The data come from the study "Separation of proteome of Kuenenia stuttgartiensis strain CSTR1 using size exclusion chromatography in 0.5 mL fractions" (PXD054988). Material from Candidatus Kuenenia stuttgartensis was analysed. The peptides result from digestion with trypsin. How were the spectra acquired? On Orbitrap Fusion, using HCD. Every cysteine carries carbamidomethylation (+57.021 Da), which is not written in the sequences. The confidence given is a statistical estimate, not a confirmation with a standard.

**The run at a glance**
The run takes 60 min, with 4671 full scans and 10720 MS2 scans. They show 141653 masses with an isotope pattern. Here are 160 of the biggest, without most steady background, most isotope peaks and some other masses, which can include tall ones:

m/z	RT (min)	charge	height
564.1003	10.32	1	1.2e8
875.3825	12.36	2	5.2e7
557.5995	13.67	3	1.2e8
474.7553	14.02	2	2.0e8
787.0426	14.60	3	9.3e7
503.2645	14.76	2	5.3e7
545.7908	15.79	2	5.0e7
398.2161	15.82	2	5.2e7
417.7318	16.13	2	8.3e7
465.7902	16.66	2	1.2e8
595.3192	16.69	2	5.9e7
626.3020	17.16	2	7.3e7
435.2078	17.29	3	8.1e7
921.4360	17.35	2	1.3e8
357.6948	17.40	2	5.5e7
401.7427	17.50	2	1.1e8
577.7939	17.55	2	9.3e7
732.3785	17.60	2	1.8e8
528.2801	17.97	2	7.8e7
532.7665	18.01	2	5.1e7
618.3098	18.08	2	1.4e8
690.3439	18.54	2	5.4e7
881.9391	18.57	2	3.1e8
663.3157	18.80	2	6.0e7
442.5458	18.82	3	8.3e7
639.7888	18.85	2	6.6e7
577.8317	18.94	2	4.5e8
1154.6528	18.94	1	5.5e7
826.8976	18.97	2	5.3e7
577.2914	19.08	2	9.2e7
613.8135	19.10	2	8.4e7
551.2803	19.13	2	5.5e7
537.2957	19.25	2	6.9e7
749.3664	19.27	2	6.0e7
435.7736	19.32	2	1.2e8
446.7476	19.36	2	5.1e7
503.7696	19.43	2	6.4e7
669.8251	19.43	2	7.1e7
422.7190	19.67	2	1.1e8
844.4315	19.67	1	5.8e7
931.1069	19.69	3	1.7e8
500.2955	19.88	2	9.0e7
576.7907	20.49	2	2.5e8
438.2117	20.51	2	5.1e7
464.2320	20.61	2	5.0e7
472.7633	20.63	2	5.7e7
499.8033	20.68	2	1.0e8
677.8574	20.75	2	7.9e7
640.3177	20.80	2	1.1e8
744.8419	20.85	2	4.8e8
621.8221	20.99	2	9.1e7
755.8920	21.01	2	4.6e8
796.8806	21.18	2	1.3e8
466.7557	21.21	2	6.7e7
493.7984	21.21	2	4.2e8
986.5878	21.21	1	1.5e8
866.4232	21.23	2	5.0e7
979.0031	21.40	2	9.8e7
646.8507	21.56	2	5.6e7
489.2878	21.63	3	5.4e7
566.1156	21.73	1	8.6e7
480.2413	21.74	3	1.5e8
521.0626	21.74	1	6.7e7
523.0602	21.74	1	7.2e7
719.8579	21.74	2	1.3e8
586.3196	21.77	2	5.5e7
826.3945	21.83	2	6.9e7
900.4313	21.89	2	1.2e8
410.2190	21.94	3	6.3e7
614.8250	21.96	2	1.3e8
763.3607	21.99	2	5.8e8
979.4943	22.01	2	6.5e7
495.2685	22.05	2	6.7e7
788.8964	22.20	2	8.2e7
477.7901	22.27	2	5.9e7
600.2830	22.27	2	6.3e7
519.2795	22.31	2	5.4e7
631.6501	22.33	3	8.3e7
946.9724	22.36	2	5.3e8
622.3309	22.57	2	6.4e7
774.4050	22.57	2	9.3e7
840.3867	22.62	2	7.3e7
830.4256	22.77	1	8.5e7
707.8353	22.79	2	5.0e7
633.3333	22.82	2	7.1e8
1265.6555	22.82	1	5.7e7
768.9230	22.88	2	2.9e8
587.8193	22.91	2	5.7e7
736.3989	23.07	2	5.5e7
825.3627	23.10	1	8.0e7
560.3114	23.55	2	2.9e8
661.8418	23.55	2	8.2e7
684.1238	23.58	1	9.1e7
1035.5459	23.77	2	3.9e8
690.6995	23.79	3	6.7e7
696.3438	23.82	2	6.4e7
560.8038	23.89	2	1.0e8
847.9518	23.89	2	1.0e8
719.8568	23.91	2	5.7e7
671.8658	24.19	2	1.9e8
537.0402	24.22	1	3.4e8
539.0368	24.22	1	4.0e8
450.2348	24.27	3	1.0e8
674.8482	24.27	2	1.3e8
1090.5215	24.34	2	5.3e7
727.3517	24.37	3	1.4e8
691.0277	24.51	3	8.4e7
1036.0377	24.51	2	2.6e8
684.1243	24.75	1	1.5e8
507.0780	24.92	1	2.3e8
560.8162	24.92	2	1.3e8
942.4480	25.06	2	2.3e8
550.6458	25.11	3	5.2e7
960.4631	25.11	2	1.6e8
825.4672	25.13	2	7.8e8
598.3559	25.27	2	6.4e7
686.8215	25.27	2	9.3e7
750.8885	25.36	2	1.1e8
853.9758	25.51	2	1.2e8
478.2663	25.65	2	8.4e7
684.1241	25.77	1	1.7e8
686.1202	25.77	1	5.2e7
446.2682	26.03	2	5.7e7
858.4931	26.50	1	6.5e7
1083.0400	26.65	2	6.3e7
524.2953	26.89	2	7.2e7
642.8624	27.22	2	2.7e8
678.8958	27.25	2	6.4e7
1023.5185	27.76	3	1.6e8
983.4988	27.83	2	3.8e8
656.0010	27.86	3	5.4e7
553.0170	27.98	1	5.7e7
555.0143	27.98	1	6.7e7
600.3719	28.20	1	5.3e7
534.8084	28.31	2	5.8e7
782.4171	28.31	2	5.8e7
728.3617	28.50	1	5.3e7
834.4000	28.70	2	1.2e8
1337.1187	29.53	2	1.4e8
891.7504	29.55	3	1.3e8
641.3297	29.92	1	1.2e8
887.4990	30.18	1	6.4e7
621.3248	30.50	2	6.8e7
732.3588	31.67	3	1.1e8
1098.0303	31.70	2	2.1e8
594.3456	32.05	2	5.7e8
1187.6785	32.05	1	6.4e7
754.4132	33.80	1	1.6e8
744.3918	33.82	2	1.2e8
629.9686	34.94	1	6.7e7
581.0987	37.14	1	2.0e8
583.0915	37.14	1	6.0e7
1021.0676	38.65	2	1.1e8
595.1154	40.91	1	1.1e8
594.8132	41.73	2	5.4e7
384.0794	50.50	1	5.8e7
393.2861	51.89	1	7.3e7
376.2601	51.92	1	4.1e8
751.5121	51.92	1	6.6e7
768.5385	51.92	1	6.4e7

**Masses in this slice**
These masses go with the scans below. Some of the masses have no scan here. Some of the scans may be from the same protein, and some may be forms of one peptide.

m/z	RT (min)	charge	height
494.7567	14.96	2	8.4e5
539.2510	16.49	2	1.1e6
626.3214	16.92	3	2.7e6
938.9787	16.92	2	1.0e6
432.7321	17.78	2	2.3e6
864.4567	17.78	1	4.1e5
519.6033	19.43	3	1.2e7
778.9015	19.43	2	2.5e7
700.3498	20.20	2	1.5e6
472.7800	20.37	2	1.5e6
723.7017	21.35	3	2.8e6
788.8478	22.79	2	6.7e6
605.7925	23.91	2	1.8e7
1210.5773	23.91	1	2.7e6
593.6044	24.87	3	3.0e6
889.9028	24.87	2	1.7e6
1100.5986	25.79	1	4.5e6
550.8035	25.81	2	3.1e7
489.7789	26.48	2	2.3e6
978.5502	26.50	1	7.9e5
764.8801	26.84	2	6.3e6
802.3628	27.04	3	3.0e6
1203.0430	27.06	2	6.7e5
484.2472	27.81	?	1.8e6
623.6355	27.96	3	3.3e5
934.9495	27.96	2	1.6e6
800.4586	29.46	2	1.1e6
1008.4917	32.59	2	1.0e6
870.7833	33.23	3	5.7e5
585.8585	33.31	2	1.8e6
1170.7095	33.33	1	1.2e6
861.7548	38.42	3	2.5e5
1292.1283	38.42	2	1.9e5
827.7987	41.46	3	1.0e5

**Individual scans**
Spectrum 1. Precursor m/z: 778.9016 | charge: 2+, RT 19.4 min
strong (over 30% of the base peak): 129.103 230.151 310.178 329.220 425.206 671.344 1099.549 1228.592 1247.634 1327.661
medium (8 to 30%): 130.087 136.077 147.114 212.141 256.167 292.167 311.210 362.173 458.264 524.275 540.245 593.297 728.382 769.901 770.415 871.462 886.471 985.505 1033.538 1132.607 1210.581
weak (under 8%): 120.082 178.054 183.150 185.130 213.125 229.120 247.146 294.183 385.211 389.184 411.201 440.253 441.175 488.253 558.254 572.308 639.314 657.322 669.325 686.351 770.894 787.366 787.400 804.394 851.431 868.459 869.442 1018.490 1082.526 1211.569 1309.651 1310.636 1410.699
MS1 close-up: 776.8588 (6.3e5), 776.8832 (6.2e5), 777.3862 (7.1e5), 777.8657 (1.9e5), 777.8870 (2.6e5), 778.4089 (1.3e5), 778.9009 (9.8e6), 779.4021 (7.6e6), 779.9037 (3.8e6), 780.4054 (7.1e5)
Leading candidate: TKVENNTVFVDYK
Conf.: very strong, 99%
Lower-ranked matches: -
From: Putative rieske (2Fe-2S) subunit of the bc1 complex (isp, Q1Q1H3, Kuenenia stuttgartiensis)
What each peak is:
- y1-H2O, 129.103
- y2, 310.178
- y11, 1327.661
- y10, 1228.592
- b2, 230.151
- y5, 671.344
- y3, 425.206
- b3, 329.220
- b11, 1247.634
- y9, 1099.549
- y1, 147.114
- y4, 524.275
- y8, 985.505
- b8, 886.471
- y7, 871.462
- y6, 770.415
- b3-H2O, 311.210
- Y immonium, 136.077
- y12++, 728.382
- b2-H2O, 212.141
- b4, 458.264
- b9, 1033.538
- b10, 1132.607
- y1-NH3, 130.087
- int. FVD, 362.173
- y10-H2O, 1210.581
- precursor-H2O++, 769.901
- y2-H2O, 292.167
- y10-NH3, 1211.569
- b7, 787.400
- b8-NH3, 869.442
- b8-H2O, 868.459
- y11-NH3, 1310.636
- int. VF, 247.146
- int. VE, 229.120
- b6, 686.351
- b5, 572.308
- F immonium, 120.082
- b2-NH3, 213.125
- b6-NH3, 669.325
- y9-NH3, 1082.526
- b4-H2O, 440.253
- b12, 1410.699
- y11-H2O, 1309.651

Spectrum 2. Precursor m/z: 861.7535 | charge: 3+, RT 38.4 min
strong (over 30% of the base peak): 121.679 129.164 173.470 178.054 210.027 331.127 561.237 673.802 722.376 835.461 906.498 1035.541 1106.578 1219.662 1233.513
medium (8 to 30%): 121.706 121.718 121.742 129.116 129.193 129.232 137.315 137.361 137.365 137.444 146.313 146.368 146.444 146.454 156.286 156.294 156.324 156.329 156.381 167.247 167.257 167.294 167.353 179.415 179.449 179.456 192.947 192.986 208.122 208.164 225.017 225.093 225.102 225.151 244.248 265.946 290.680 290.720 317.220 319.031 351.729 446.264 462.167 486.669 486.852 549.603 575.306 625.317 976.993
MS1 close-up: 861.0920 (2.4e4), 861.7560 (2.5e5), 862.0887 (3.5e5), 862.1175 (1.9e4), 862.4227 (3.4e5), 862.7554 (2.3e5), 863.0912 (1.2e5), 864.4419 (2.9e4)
Leading candidate: TNDMVGDGTSTATILAEAIFEEGLK
Conf.: very strong, 99%
Lower-ranked matches: -
From: Chaperonin GroEL (groEL, Q1PZK4, Kuenenia stuttgartiensis)
What each peak is:
- y10, 1106.578
- y6, 722.376
- y8, 906.498
- y9, 1035.541
- y11, 1219.662
- b3, 331.127
- y7, 835.461
- b13-H2O, 1233.513
- b5, 561.237
- y5, 575.306
- y4, 446.264
- y3, 317.220
- b4, 462.167

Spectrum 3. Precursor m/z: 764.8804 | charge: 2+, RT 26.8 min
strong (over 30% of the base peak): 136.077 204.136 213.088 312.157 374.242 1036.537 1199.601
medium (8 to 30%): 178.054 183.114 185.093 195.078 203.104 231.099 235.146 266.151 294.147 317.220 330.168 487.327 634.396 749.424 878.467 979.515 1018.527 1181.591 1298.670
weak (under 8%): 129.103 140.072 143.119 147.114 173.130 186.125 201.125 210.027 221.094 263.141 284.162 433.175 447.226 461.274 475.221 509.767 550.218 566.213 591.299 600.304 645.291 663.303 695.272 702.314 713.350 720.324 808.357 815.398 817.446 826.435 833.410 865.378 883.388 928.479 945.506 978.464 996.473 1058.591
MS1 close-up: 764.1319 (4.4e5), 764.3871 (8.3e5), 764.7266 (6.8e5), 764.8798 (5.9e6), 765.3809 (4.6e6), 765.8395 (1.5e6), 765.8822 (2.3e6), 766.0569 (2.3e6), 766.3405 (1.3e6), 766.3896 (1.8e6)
Leading candidate: ETVYGTEDFIGIGK
Conf.: very strong, 99%
Lower-ranked matches: -
From: Putative rieske (2Fe-2S) subunit of the bc1 complex (isp, Q1Q1H3, Kuenenia stuttgartiensis)
What each peak is:
- y10, 1036.537
- y11, 1199.601
- b2-H2O, 213.088
- y4, 374.242
- b3-H2O, 312.157
- Y immonium, 136.077
- y2, 204.136
- b2, 231.099
- y9, 979.515
- y6, 634.396
- y8, 878.467
- y7, 749.424
- y5, 487.327
- y10-H2O, 1018.527
- b3, 330.168
- int. VY-CO, 235.146
- y11-H2O, 1181.591
- y12, 1298.670
- a2, 203.104
- y3, 317.220
- int. TV-H2O, 183.114
- y1-H2O, 129.103
- y11-H2O++, 591.299
- int. VY, 263.141
- y1, 147.114
- y2-H2O, 186.125
- int. TV-CO, 173.130
- int. TV, 201.125
- y10-H2O++, 509.767
- int. YG, 221.094
- b4-H2O, 475.221
- y11++, 600.304

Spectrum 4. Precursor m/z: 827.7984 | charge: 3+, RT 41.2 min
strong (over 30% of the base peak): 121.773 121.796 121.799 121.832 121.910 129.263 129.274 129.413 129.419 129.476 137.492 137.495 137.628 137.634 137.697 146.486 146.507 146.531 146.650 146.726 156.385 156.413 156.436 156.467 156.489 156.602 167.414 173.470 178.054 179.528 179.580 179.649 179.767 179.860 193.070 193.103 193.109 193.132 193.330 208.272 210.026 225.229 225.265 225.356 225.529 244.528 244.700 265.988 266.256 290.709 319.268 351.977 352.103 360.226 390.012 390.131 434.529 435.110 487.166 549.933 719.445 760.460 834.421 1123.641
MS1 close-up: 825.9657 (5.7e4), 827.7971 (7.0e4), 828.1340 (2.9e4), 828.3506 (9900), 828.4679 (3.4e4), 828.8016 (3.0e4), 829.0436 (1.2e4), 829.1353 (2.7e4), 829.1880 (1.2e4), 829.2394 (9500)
Leading candidate: SGKPLLVIAEDVEGEALSTLVVNK
Conf.: weak, 60%
Lower-ranked matches: -
From: Chaperonin GroEL (groEL, Q1PZK4, Kuenenia stuttgartiensis), if the peptide is right
What each peak is:
- y7, 760.460
- y3, 360.226
- b11, 1123.641

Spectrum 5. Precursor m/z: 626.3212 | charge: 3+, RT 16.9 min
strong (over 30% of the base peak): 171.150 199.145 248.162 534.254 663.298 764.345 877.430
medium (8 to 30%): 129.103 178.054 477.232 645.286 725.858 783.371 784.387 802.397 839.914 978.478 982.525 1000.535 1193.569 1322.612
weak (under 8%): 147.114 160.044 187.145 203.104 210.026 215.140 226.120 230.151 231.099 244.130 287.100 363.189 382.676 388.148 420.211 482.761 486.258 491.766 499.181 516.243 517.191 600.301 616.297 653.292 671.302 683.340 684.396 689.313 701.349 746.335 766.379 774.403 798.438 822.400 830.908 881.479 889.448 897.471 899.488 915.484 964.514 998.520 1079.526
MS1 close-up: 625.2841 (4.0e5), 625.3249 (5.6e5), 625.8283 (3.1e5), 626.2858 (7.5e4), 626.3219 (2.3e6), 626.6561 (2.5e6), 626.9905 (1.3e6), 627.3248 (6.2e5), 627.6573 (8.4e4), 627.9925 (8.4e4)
Leading candidate: VVIDKENTTITEGGGDTK
Conf.: very strong, 99%
Lower-ranked matches: -
From: Chaperonin GroEL (groEL, Q1PZK4, Kuenenia stuttgartiensis)
What each peak is:
- y8, 764.345
- a2, 171.150
- y6, 534.254
- b2, 199.145
- y2, 248.162
- y9, 877.430
- y7, 663.298
- y16++, 839.914
- y1-H2O, 129.103
- y10, 978.478
- b9-H2O, 982.525
- y12, 1193.569
- y5, 477.232
- b9, 1000.535
- y14++, 725.858
- y15++, 783.371
- y7-H2O, 645.286
- y13, 1322.612
- int. TT, 203.104
- y11, 1079.526
- int. TE, 231.099
- int. IDKE, 486.258
- y16-H2O++, 830.908
- y8-H2O, 746.335
- int. TI-CO, 187.145
- b9-H2O++, 491.766
- b8, 899.488
- y17++, 889.448
- int. DK, 244.130
- y4, 420.211
- b8-H2O, 881.479
- y1, 147.114
- y2-H2O, 230.151
- int. GGGD, 287.100
- b7, 798.438
- y3, 363.189
- y6-H2O, 516.243
- b6, 684.396
- y13-NH3++, 653.292
- int. TI, 215.140
- y8++, 382.676

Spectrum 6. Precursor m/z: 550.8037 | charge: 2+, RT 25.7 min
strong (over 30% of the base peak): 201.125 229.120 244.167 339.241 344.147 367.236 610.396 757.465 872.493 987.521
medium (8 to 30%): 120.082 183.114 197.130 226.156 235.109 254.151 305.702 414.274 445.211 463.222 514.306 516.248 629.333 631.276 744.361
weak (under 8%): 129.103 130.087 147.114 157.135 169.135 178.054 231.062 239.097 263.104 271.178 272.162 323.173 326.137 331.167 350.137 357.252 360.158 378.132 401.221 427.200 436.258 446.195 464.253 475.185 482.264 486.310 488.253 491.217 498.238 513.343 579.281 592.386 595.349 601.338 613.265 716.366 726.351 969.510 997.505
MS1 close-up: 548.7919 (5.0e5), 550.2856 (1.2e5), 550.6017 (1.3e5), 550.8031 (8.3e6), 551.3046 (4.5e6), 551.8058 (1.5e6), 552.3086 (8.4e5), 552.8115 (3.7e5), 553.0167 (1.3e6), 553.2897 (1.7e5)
Leading candidate: LDDFPVGIPK
Conf.: very strong, 99%
Lower-ranked matches: -
From: Putative rieske (2Fe-2S) subunit of the bc1 complex (isp, Q1Q1H3, Kuenenia stuttgartiensis)
What each peak is:
- y2, 244.167
- y6, 610.396
- b3, 344.147
- y8, 872.493
- y9, 987.521
- b2, 229.120
- y3-H2O, 339.241
- int. PVGI, 367.236
- a2, 201.125
- y7, 757.465
- int. PVG, 254.151
- y4, 414.274
- a4, 463.222
- y2-H2O, 226.156
- int. DF-CO, 235.109
- F immonium, 120.082
- b7, 744.361
- int. PV, 197.130
- y6++, 305.702
- y1, 147.114
- y1-H2O, 129.103
- y5, 513.343
- int. PV-CO, 169.135
- int. DDF, 378.132
- y3, 357.252
- a7, 716.366
- b3-H2O, 326.137
- int. FPVG, 401.221
- int. DF, 263.104
- b7-H2O, 726.351
- int. DD, 231.062
- y9-H2O, 969.510
- int. DFP, 360.158
- b4, 491.217
- int. DDFP, 475.185
- y1-NH3, 130.087

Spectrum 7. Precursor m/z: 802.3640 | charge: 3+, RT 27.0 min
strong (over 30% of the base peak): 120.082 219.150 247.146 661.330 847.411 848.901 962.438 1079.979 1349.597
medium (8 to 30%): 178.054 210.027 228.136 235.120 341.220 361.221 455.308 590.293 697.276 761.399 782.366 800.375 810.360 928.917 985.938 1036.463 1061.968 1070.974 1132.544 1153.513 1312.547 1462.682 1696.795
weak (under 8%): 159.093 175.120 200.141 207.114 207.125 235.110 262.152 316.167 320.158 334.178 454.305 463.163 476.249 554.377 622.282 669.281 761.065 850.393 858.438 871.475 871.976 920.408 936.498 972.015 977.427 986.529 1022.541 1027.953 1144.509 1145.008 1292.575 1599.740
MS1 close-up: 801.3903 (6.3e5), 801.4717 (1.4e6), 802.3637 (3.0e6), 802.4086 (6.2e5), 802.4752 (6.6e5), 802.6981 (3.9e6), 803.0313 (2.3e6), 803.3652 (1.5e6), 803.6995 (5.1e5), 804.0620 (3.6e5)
Leading candidate: VFSTNCPHLGCGIDWANDVSR
Conf.: very strong, 99%
Lower-ranked matches: -
From: Putative rieske (2Fe-2S) subunit of the bc1 complex (isp, Q1Q1H3, Kuenenia stuttgartiensis)
What each peak is:
- a2, 219.150
- y19++, 1079.979
- F immonium, 120.082
- y7, 847.411
- y12, 1349.597
- y8, 962.438
- y15++, 848.901
- y6, 661.330
- b2, 247.146
- y5, 590.293
- y3, 361.221
- y20++, 1153.513
- y14++, 800.375
- y13, 1462.682
- y18++, 1036.463
- y17++, 985.938
- y10, 1132.544
- y16++, 928.917
- int. PH, 235.120
- y19-H2O++, 1070.974
- y15, 1696.795
- W immonium, 159.093
- y11, 1292.575
- y2, 262.152
- y1, 175.120
- y4, 476.249
- y20-NH3++, 1145.008
- b3, 334.178
- int. FS, 235.110
- int. PH-CO, 207.125
- y16-NH3++, 920.408
- int. FS-CO, 207.114
- y14, 1599.740
- y17-NH3++, 977.427
- y20-H2O++, 1144.509
- b3-H2O, 316.167
- y18-NH3++, 1027.953
- int. PHLGCG, 622.282
- int. STNC, 463.163

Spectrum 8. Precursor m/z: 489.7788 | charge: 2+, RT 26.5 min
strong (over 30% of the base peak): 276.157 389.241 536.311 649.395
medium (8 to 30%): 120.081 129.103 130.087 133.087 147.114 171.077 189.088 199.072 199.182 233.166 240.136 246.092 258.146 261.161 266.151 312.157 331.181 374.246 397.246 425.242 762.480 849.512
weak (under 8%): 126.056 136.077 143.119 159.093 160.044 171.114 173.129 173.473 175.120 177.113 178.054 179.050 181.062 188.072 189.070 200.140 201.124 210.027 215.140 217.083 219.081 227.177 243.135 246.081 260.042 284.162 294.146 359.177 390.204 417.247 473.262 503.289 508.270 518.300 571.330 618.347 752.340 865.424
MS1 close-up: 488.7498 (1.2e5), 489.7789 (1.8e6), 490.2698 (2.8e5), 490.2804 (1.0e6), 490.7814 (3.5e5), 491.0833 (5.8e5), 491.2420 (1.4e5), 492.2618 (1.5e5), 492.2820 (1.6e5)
Leading candidate: ESLLFLEK
Conf.: very strong, 99%
Lower-ranked matches: -
From: Calcineurin-like phosphoesterase domain-containing protein (KsCSTR_38030, A0A2C9CJ58, Kuenenia stuttgartiensis)
What each peak is:
- y4, 536.311
- y5, 649.395
- y3, 389.241
- y2, 276.157
- y2-H2O, 258.146
- y1, 147.114
- int. LF, 261.161
- int. LF-CO, 233.166
- y6, 762.480
- F immonium, 120.081
- b3-H2O, 312.157
- b4-H2O, 425.242
- b2-H2O, 199.072
- int. LL-CO, 199.182
- y1-H2O, 129.103
- int. LLF, 374.246
- y1-NH3, 130.087
- a2, 189.088
- y7, 849.512
- int. FLE, 390.204
- int. LE, 243.135
- int. LL, 227.177
- b2, 217.083
- int. SL-CO, 173.129
- int. LE-CO, 215.140
- int. LFLE, 503.289
- int. SL, 201.124
- y4-H2O, 518.300

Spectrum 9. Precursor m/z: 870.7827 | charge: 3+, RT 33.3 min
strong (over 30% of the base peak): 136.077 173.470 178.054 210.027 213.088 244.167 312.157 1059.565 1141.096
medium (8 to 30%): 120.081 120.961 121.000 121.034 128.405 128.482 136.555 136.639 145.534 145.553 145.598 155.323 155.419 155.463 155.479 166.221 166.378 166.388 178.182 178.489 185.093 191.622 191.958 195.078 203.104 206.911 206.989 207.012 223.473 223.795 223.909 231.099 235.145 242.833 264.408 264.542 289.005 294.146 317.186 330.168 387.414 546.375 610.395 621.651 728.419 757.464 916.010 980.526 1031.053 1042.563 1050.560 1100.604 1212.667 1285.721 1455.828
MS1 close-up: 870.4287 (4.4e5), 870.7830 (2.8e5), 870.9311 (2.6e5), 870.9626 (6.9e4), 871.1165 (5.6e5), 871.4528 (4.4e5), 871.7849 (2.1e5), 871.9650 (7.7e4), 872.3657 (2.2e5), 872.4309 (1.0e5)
Compared with scan 3, the neutral mass is about 1081.58 Da heavier. Recurring here: scan 3's b2 and b3. Moved by the same mass, divided by the ion's charge: that scan's y2 to 1285.721 (y12 here), y4 to 1455.828 (y14 here), y11++ to 1141.096 (y21++ here).
Leading candidate: ETVYGTEDFIGIGKLDDFPVGIPK
Conf.: very strong, 99%
Lower-ranked matches: -
From: Putative rieske (2Fe-2S) subunit of the bc1 complex (isp, Q1Q1H3, Kuenenia stuttgartiensis)
What each peak is:
- y2, 244.167
- Y immonium, 136.077
- b2-H2O, 213.088
- y20++, 1059.565
- b3-H2O, 312.157
- y21++, 1141.096
- b2, 231.099
- y12, 1285.721
- y14, 1455.828
- y6, 610.395
- y10, 1100.604
- y14++, 728.419
- b3, 330.168
- y7, 757.464
- y17++, 916.010
- y20-H2O++, 1050.560
- y18++, 980.526
- a2, 203.104
- F immonium, 120.081
- y19++, 1031.053

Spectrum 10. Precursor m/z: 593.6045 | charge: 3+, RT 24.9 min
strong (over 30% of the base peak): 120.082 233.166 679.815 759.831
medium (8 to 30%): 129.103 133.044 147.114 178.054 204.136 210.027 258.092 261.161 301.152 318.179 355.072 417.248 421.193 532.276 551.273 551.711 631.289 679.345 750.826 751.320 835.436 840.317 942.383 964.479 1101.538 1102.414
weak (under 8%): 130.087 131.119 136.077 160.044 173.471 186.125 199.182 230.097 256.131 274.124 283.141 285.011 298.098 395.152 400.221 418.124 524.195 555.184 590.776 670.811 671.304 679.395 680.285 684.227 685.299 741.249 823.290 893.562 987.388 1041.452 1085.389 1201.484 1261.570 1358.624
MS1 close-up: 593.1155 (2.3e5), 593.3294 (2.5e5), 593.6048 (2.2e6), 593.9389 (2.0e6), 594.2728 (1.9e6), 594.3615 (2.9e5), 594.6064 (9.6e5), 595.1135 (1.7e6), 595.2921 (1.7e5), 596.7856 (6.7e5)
Leading candidate: FLCPCHEGVFDVNGK
Conf.: very strong, 99%
Lower-ranked matches: -
From: Putative rieske (2Fe-2S) subunit of the bc1 complex (isp, Q1Q1H3, Kuenenia stuttgartiensis)
What each peak is:
- F immonium, 120.082
- a2, 233.166
- y12++, 679.815
- y13++, 759.831
- C(cam) immonium, 133.044
- y8, 835.436
- y3, 318.179
- y2, 204.136
- y4, 417.248
- b2, 261.161
- y13-NH3++, 751.320
- y10, 1101.538
- y6, 679.345
- y9, 964.479
- y11++, 631.289
- y5, 532.276
- y10++, 551.273
- y1-H2O, 129.103
- y13-H2O++, 750.826
- int. CP, 258.092
- y3-NH3, 301.152
- b3, 421.193
- y1, 147.114
- int. CP-CO, 230.097
- int. PCHE, 524.195
- int. CPC, 418.124
- y4-NH3, 400.221
- int. CPCH, 555.184
- int. PCHEGV, 680.285
- y12, 1358.624
- int. LC, 274.124
- y11, 1261.570
- int. PCH, 395.152
- y12-NH3++, 671.304
- y12-H2O++, 670.811
- y2-H2O, 186.125
- y1-NH3, 130.087
- int. CH, 298.098

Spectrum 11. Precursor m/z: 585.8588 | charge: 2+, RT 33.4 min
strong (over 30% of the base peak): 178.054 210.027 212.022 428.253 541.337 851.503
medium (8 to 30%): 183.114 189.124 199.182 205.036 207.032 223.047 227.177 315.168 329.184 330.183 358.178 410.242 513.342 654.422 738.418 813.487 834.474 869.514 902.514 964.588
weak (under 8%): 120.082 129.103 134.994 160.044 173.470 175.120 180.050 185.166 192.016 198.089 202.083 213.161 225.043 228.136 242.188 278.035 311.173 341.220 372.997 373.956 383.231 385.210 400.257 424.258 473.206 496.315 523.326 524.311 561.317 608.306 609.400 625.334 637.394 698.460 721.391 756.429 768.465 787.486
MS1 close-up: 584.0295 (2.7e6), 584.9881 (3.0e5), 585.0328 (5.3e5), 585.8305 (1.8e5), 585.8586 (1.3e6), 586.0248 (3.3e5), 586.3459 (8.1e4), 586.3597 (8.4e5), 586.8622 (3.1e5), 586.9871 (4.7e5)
Leading candidate: IISNILGGTLVA
Conf.: very strong, 99%
Lower-ranked matches: -
From: Putative rieske (2Fe-2S) subunit of the bc1 complex (isp, Q1Q1H3, Kuenenia stuttgartiensis)
What each peak is:
- b9-H2O, 851.503
- b4, 428.253
- b5, 541.337
- y2, 189.124
- a2, 199.182
- b2, 227.177
- b9, 869.514
- b6, 654.422
- int. ISN, 315.168
- b4-H2O, 410.242
- a5, 513.342
- b10-H2O, 964.588
- int. LGGT, 329.184
- b5-NH3, 524.311
- b5-H2O, 523.326
- a4, 400.257
- int. LGG, 228.136
- b6-NH3, 637.394
- int. NIL, 341.220
- b8, 768.465

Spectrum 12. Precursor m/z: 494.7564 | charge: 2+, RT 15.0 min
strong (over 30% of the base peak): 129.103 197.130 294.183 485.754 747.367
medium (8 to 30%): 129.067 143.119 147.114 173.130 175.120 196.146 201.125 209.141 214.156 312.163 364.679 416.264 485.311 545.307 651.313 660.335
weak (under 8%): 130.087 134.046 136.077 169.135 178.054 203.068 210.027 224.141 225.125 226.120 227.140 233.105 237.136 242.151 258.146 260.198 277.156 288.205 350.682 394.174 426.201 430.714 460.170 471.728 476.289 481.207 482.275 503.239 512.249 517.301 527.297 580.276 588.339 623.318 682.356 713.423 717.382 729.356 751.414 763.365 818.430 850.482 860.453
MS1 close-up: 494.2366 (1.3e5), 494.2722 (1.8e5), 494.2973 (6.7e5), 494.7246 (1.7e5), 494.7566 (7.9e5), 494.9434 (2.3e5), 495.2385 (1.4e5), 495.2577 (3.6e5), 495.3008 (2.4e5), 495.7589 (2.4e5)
Leading candidate: QISDEQIR
Conf.: very strong, 99%
Lower-ranked matches: -
From: GTP cyclohydrolase I (folE, Q1Q0A8, Kuenenia stuttgartiensis)
What each peak is:
- y6, 747.367
- precursor-H2O++, 485.754
- y4, 545.307
- a2, 214.156
- y5, 660.335
- y1, 175.120
- y3, 416.264
- y2, 288.205
- b2-H2O, 224.141
- y6-H2O, 729.356
- y4-H2O, 527.297
- y7, 860.453
- b2-NH3, 225.125
- int. SDEQ, 460.170
- b4-H2O, 426.201
- b2, 242.151
Likely interfering peptide: HVEHPQIK, 2+, precursor 494.27. Ions: y1 147.114, b2 237.136, y2 260.198, y4 485.311, b4 503.239, y6 751.414, y7 850.482

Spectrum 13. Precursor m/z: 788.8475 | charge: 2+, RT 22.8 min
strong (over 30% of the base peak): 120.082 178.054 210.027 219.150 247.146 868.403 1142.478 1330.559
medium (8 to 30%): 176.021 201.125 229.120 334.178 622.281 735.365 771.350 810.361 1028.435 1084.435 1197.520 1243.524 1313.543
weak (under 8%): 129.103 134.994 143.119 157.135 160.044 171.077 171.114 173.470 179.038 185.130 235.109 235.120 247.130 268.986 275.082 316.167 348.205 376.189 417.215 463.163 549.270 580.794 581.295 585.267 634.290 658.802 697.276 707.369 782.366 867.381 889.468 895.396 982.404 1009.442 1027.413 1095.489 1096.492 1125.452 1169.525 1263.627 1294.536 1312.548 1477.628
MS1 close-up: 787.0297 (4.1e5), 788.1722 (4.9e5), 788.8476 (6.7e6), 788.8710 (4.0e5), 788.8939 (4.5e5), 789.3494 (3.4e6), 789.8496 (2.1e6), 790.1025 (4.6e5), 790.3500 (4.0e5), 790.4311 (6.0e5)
Compared with scan 7, the neutral mass is about 828.39 Da lighter. The peaks in common include that scan's b2 and b3. Shifted by that mass: scan 7's y13 to 634.290 (y6 here), y14 to 771.350 (y7 here), y15 to 868.403 (y8 here).
Leading candidate: VFSTNCPHLGCGID
Conf.: very strong, 99%
Lower-ranked matches: -
From: Putative rieske (2Fe-2S) subunit of the bc1 complex (isp, Q1Q1H3, Kuenenia stuttgartiensis)
What each peak is:
- a2, 219.150
- y8, 868.403
- F immonium, 120.082
- b2, 247.146
- y10, 1142.478
- y11, 1243.524
- y9, 1028.435
- y7, 771.350
- b3, 334.178
- b12-NH3, 1313.543
- y2-H2O, 229.120
- int. PHLGCG, 622.281
- b3-H2O, 316.167
- int. PH, 235.120
- int. LG-CO, 143.119
- y6, 634.290
- y13, 1477.628
- int. FS, 235.109
- int. NC, 275.082
- b4-H2O, 417.215
- b5, 549.270
- int. LG, 171.114
- b10-NH3, 1096.492
- y2, 247.130
- int. STNC, 463.163
- int. PHL, 348.205
- y10-NH3, 1125.452

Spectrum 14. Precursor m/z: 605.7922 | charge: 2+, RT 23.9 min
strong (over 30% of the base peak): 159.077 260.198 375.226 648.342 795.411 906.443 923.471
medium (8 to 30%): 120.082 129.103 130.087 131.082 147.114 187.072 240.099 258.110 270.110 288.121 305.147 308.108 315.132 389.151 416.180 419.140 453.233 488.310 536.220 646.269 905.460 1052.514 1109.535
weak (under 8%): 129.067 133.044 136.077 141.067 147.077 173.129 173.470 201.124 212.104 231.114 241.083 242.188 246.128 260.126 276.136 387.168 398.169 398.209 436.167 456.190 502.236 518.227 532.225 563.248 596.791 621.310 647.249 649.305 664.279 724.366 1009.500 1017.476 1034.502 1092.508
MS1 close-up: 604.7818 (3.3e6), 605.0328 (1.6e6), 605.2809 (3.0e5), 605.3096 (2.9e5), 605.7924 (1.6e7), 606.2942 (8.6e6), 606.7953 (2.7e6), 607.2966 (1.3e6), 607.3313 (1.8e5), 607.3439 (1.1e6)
Leading candidate: TGEQFCIDLK
Conf.: very strong, 99%
Lower-ranked matches: -
From: Large ribosomal subunit protein bL21 (rplU, Q1PY03, Kuenenia stuttgartiensis)
What each peak is:
- y6, 795.411
- y5, 648.342
- y2, 260.198
- b2, 159.077
- y3, 375.226
- y7, 923.471
- y7-NH3, 906.443
- b3, 288.121
- y1, 147.114
- y4, 488.310
- int. CID, 389.151
- y9, 1109.535
- a2, 131.082
- int. GE, 187.072
- y8, 1052.514
- int. FCID, 536.220
- int. EQ-H2O, 240.099
- y1-H2O, 129.103
- int. FC, 308.108
- b4, 416.180
- int. EQ, 258.110
- b3-H2O, 270.110
- y7-H2O++, 453.233
- y1-NH3, 130.087
- y7-H2O, 905.460
- int. GEQ, 315.132
- F immonium, 120.082
- y8-H2O, 1034.502
- y2-H2O, 242.188
- b5, 563.248
- b2-H2O, 141.067
- a3, 260.126
- C(cam) immonium, 133.044
- y9-NH3, 1092.508
- b4-H2O, 398.169
- int. QFC, 436.167
- int. CIDL, 502.236
- int. QF, 276.136
- precursor-H2O++, 596.791
- y6++, 398.209

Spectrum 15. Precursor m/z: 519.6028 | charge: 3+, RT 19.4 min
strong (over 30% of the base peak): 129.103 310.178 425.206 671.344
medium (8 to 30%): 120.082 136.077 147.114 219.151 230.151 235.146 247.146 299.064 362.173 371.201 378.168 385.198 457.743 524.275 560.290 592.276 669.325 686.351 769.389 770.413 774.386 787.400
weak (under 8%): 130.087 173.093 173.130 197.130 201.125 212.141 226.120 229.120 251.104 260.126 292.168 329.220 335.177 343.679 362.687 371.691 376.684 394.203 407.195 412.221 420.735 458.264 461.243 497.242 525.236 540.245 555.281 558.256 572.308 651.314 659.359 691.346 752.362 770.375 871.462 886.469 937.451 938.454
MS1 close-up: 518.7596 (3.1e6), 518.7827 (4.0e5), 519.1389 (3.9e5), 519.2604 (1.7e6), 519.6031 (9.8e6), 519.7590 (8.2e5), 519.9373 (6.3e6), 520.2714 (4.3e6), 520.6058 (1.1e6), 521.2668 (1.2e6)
The same neutral mass as scan 1, in a different charge state and at about the same time. Shared peaks include that scan's b8, y1, y2, y3, y4, y5, y6 and y7.
Leading candidate: TKVENNTVFVDYK
Conf.: very strong, 99%
Lower-ranked matches: -
From: Putative rieske (2Fe-2S) subunit of the bc1 complex (isp, Q1Q1H3, Kuenenia stuttgartiensis)
What each peak is:
- y5, 671.344
- y2, 310.178
- y1-H2O, 129.103
- y3, 425.206
- int. FVD, 362.173
- y6, 770.413
- y4, 524.275
- F immonium, 120.082
- Y immonium, 136.077
- int. VF-CO, 219.151
- b7, 787.400
- b7-H2O, 769.389
- int. VF, 247.146
- y1, 147.114
- b2, 230.151
- b6, 686.351
- b7-H2O++, 385.198
- b6-NH3, 669.325
- int. VDY, 378.168
- b7++, 394.203
- b7-NH3, 770.375
- b5, 572.308
- b4, 458.264
- y2-H2O, 292.168
- y3-H2O, 407.195
- b3, 329.220
- y1-NH3, 130.087
- int. TV, 201.125
- int. VE, 229.120
- b5-NH3, 555.281
- y7, 871.462
- int. TV-CO, 173.130
- b6++, 343.679
- b2-H2O, 212.141
- int. FVDY, 525.236
- b8, 886.469
- int. VFVD, 461.243

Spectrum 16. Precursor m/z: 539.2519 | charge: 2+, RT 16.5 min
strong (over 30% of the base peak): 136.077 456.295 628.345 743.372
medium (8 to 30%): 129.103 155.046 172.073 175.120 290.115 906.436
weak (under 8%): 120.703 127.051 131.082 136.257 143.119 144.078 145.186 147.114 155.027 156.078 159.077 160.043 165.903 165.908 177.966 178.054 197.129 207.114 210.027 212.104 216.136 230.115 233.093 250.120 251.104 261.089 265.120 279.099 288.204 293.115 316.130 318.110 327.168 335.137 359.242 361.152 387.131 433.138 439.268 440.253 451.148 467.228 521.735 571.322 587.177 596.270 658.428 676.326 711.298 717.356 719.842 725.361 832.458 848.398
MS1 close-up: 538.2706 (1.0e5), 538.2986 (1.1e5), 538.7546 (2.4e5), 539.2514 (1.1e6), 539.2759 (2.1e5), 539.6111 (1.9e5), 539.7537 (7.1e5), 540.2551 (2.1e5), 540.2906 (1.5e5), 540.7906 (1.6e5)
Leading candidate: GNYDGDPALR
Conf.: very strong, 99%
Lower-ranked matches: -
From: GTP cyclohydrolase I (folE, Q1Q0A8, Kuenenia stuttgartiensis)
What each peak is:
- y4, 456.295
- Y immonium, 136.077
- y7, 743.372
- y6, 628.345
- b2, 172.073
- y8, 906.436
- y1, 175.120
- b2-NH3, 155.046
- int. YD, 279.099
- y4-NH3, 439.268
- b3-NH3, 318.110
- int. YD-CO, 251.104
- y5, 571.322
- b4-NH3, 433.138
- int. YDGD, 451.148
- b3, 335.137
- y2, 288.204
- y7-H2O, 725.361
- a2, 144.078
- y3, 359.242

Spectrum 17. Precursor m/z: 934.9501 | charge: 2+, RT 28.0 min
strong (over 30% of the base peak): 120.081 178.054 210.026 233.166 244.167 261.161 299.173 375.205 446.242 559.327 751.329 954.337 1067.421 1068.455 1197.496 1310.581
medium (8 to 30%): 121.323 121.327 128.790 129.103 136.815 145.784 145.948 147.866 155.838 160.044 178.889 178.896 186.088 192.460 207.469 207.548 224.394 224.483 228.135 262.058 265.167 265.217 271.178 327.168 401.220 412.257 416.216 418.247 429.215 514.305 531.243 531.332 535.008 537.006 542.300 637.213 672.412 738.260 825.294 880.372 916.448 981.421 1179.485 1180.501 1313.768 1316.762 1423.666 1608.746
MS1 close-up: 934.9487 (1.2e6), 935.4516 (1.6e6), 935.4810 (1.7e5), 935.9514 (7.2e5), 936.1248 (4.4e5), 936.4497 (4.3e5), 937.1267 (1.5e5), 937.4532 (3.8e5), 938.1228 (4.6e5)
Leading candidate: FINALIESTEGYDGDPK
Conf.: very strong, 99%
Lower-ranked matches: -
From: GTP cyclohydrolase I (folE, Q1Q0A8, Kuenenia stuttgartiensis)
What each peak is:
- b4, 446.242
- y2, 244.167
- y11, 1197.496
- b3, 375.205
- int. INA, 299.173
- y12, 1310.581
- a2, 233.166
- y10, 1068.455
- F immonium, 120.081
- y7, 751.329
- b2, 261.161
- b5, 559.327
- y4, 416.216
- a5, 531.332
- y13, 1423.666
- int. INAL, 412.257
- y8, 880.372
- b5-NH3, 542.300
- int. NA, 186.088
- a4, 418.247
- y9, 981.421
- y11-H2O, 1179.485
- b4-NH3, 429.215
- y5, 531.243
- int. IN, 228.135
- y1-H2O, 129.103
- y15, 1608.746
- b6, 672.412

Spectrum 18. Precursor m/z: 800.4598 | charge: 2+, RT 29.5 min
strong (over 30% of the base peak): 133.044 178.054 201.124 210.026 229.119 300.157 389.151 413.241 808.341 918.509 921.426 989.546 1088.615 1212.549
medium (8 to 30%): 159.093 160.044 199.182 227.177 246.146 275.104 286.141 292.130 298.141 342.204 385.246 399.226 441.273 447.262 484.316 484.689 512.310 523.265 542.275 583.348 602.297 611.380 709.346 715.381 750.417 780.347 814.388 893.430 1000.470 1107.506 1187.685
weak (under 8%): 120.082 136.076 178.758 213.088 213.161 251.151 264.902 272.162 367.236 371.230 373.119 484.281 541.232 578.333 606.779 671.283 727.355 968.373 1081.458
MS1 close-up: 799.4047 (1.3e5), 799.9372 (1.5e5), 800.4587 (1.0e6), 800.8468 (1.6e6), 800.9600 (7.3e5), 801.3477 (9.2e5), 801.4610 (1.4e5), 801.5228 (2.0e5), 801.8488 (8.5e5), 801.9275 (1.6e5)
Leading candidate: ADLIVVAPATANFIGK
Conf.: strong, 90%
Lower-ranked matches: -
From: Putative 4-phosphopantotheoylcysteine decarboxylase (KsCSTR_32070, Q1Q4T2, Kuenenia stuttgartiensis)
What each peak is:
- y9, 918.509
- b3, 300.157
- y10, 989.546
- y11, 1088.615
- b4, 413.241
- b5, 512.310
- y12, 1187.685
- a4, 385.246
- int. PATANF, 602.297
- a5, 484.316
- y4-NH3, 447.262
- y7, 750.417
- int. DLI, 342.204
- int. DLIV, 441.273
- b6, 611.380
- y5, 578.333
- a3, 272.162
- F immonium, 120.082
- int. VVAP, 367.236

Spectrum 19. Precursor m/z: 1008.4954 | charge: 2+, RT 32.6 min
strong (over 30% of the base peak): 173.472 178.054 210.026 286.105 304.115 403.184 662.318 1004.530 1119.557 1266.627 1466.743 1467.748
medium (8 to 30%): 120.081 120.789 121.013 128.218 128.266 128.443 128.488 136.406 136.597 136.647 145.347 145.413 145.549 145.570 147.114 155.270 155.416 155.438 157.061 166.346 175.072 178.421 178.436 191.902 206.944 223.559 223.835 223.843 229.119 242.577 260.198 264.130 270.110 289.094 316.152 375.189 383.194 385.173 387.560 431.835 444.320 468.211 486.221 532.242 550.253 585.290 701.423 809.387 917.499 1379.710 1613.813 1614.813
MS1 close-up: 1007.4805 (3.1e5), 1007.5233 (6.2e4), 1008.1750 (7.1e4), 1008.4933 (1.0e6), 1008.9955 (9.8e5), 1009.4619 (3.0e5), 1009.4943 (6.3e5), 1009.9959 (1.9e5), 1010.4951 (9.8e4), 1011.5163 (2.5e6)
Leading candidate: SSEVFSLFDSSEQEALLK
Conf.: very strong, 99%
Lower-ranked matches: -
From: Magnesium transporter MgtE (mgt, Q1Q0G4, Kuenenia stuttgartiensis)
What each peak is:
- y11, 1266.627
- b3-H2O, 286.105
- y10, 1119.557
- b3, 304.115
- y13 13C, 1467.748
- y13, 1466.743
- b4, 403.184
- y9, 1004.530
- y12, 1379.710
- y14 13C, 1614.813
- y14, 1613.813
- a4, 375.189
- y4, 444.320
- y8, 917.499
- F immonium, 120.081
- b5-H2O, 532.242
- y2, 260.198
- int. SEV, 316.152
- b5, 550.253
- y1, 147.114
- y6, 701.423
- b2, 175.072
- b4-H2O, 385.173
- b2-H2O, 157.061
- int. EV, 229.119

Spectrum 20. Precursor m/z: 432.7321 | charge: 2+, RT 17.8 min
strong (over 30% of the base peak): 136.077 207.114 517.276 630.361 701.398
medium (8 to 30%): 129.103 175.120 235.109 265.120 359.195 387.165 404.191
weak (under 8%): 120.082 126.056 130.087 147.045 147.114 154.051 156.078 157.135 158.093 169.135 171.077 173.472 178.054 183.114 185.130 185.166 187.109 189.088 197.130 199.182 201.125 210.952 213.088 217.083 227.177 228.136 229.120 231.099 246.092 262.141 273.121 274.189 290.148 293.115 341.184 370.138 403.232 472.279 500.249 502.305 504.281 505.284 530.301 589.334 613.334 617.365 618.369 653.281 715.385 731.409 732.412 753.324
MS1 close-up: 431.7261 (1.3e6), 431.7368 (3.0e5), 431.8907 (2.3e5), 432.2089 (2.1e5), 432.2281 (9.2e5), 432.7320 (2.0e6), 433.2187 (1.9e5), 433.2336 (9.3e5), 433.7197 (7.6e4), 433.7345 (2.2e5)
Leading candidate: YAIINDR
Conf.: very strong, 99%
Lower-ranked matches: -
From: Large ribosomal subunit protein bL21 (rplU, Q1PY03, Kuenenia stuttgartiensis)
What each peak is:
- Y immonium, 136.077
- y5, 630.361
- y4, 517.276
- a2, 207.114
- y6, 701.398
- y1, 175.120
- b2, 235.109
- y3, 404.191
- y3-NH3, 387.165
- int. II-CO, 199.182
- int. AI-CO, 157.135
- y4-NH3, 500.249
- y2-NH3, 273.121
- y1-NH3, 158.093
- y2, 290.148
- y5-NH3, 613.334
- int. II, 227.177
- int. AI, 185.130
- int. IN, 228.136

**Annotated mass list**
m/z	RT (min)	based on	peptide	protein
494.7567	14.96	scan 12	QISDEQIR	folE
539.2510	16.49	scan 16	GNYDGDPALR	folE
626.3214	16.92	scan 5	VVIDKENTTITEGGGDTK	groEL
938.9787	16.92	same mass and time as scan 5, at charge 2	VVIDKENTTITEGGGDTK	groEL
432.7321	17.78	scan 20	YAIINDR	rplU
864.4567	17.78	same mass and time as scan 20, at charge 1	YAIINDR	rplU
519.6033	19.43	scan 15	TKVENNTVFVDYK	isp
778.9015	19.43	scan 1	TKVENNTVFVDYK	isp
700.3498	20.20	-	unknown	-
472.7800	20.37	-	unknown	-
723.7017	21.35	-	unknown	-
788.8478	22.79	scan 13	VFSTNCPHLGCGID	isp
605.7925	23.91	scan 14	TGEQFCIDLK	rplU
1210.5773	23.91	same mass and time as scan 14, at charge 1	TGEQFCIDLK	rplU
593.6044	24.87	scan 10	FLCPCHEGVFDVNGK	isp
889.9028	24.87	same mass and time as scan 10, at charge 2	FLCPCHEGVFDVNGK	isp
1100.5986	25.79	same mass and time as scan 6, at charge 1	LDDFPVGIPK	isp
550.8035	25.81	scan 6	LDDFPVGIPK	isp
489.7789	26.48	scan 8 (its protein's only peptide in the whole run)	ESLLFLEK	Calcineurin-like phosphoesterase domain-containing protein (A0A2C9CJ58) (rests on one peptide)
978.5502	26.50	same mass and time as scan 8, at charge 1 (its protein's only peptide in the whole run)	ESLLFLEK	Calcineurin-like phosphoesterase domain-containing protein (A0A2C9CJ58) (rests on one peptide)
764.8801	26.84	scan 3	ETVYGTEDFIGIGK	isp
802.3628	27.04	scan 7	VFSTNCPHLGCGIDWANDVSR	isp
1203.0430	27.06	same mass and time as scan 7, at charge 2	VFSTNCPHLGCGIDWANDVSR	isp
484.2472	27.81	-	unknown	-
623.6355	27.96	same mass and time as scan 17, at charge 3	FINALIESTEGYDGDPK	folE
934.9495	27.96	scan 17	FINALIESTEGYDGDPK	folE
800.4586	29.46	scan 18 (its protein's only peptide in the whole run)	ADLIVVAPATANFIGK	Putative 4-phosphopantotheoylcysteine decarboxylase (Q1Q4T2) (rests on one peptide)
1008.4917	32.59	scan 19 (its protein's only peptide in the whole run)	SSEVFSLFDSSEQEALLK	mgt (rests on one peptide)
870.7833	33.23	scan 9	ETVYGTEDFIGIGKLDDFPVGIPK	isp
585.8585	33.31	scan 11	IISNILGGTLVA	isp
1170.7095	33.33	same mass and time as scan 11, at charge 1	IISNILGGTLVA	isp
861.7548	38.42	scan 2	TNDMVGDGTSTATILAEAIFEEGLK	groEL
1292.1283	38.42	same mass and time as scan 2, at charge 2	TNDMVGDGTSTATILAEAIFEEGLK	groEL
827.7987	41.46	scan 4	SGKPLLVIAEDVEGEALSTLVVNK (uncertain)	groEL, if the peptide is right

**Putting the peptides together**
- Scans 1, 3, 6, 7, 9, 10, 11, 13 and 15: 8 peptides of Putative rieske (2Fe-2S) subunit of the bc1 complex (isp, Q1Q1H3, Kuenenia stuttgartiensis). These scans cover residues 11-22, 39-62, 97-132 and 147-159 of its 162 residues.
- Scans 2 and 5: 2 peptides of Chaperonin GroEL (groEL, Q1PZK4, Kuenenia stuttgartiensis). These scans cover residues 81-105 and 323-340 of its 537 residues. Scan 4 may belong here too.
- Scans 12, 16 and 17: 3 peptides of GTP cyclohydrolase I (folE, Q1Q0A8, Kuenenia stuttgartiensis). These scans cover residues 19-26, 55-71 and 193-202 of its 212 residues.
- Scans 14 and 20: 2 peptides of Large ribosomal subunit protein bL21 (rplU, Q1PY03, Kuenenia stuttgartiensis). These scans cover residues 2-8 and 16-25 of its 104 residues.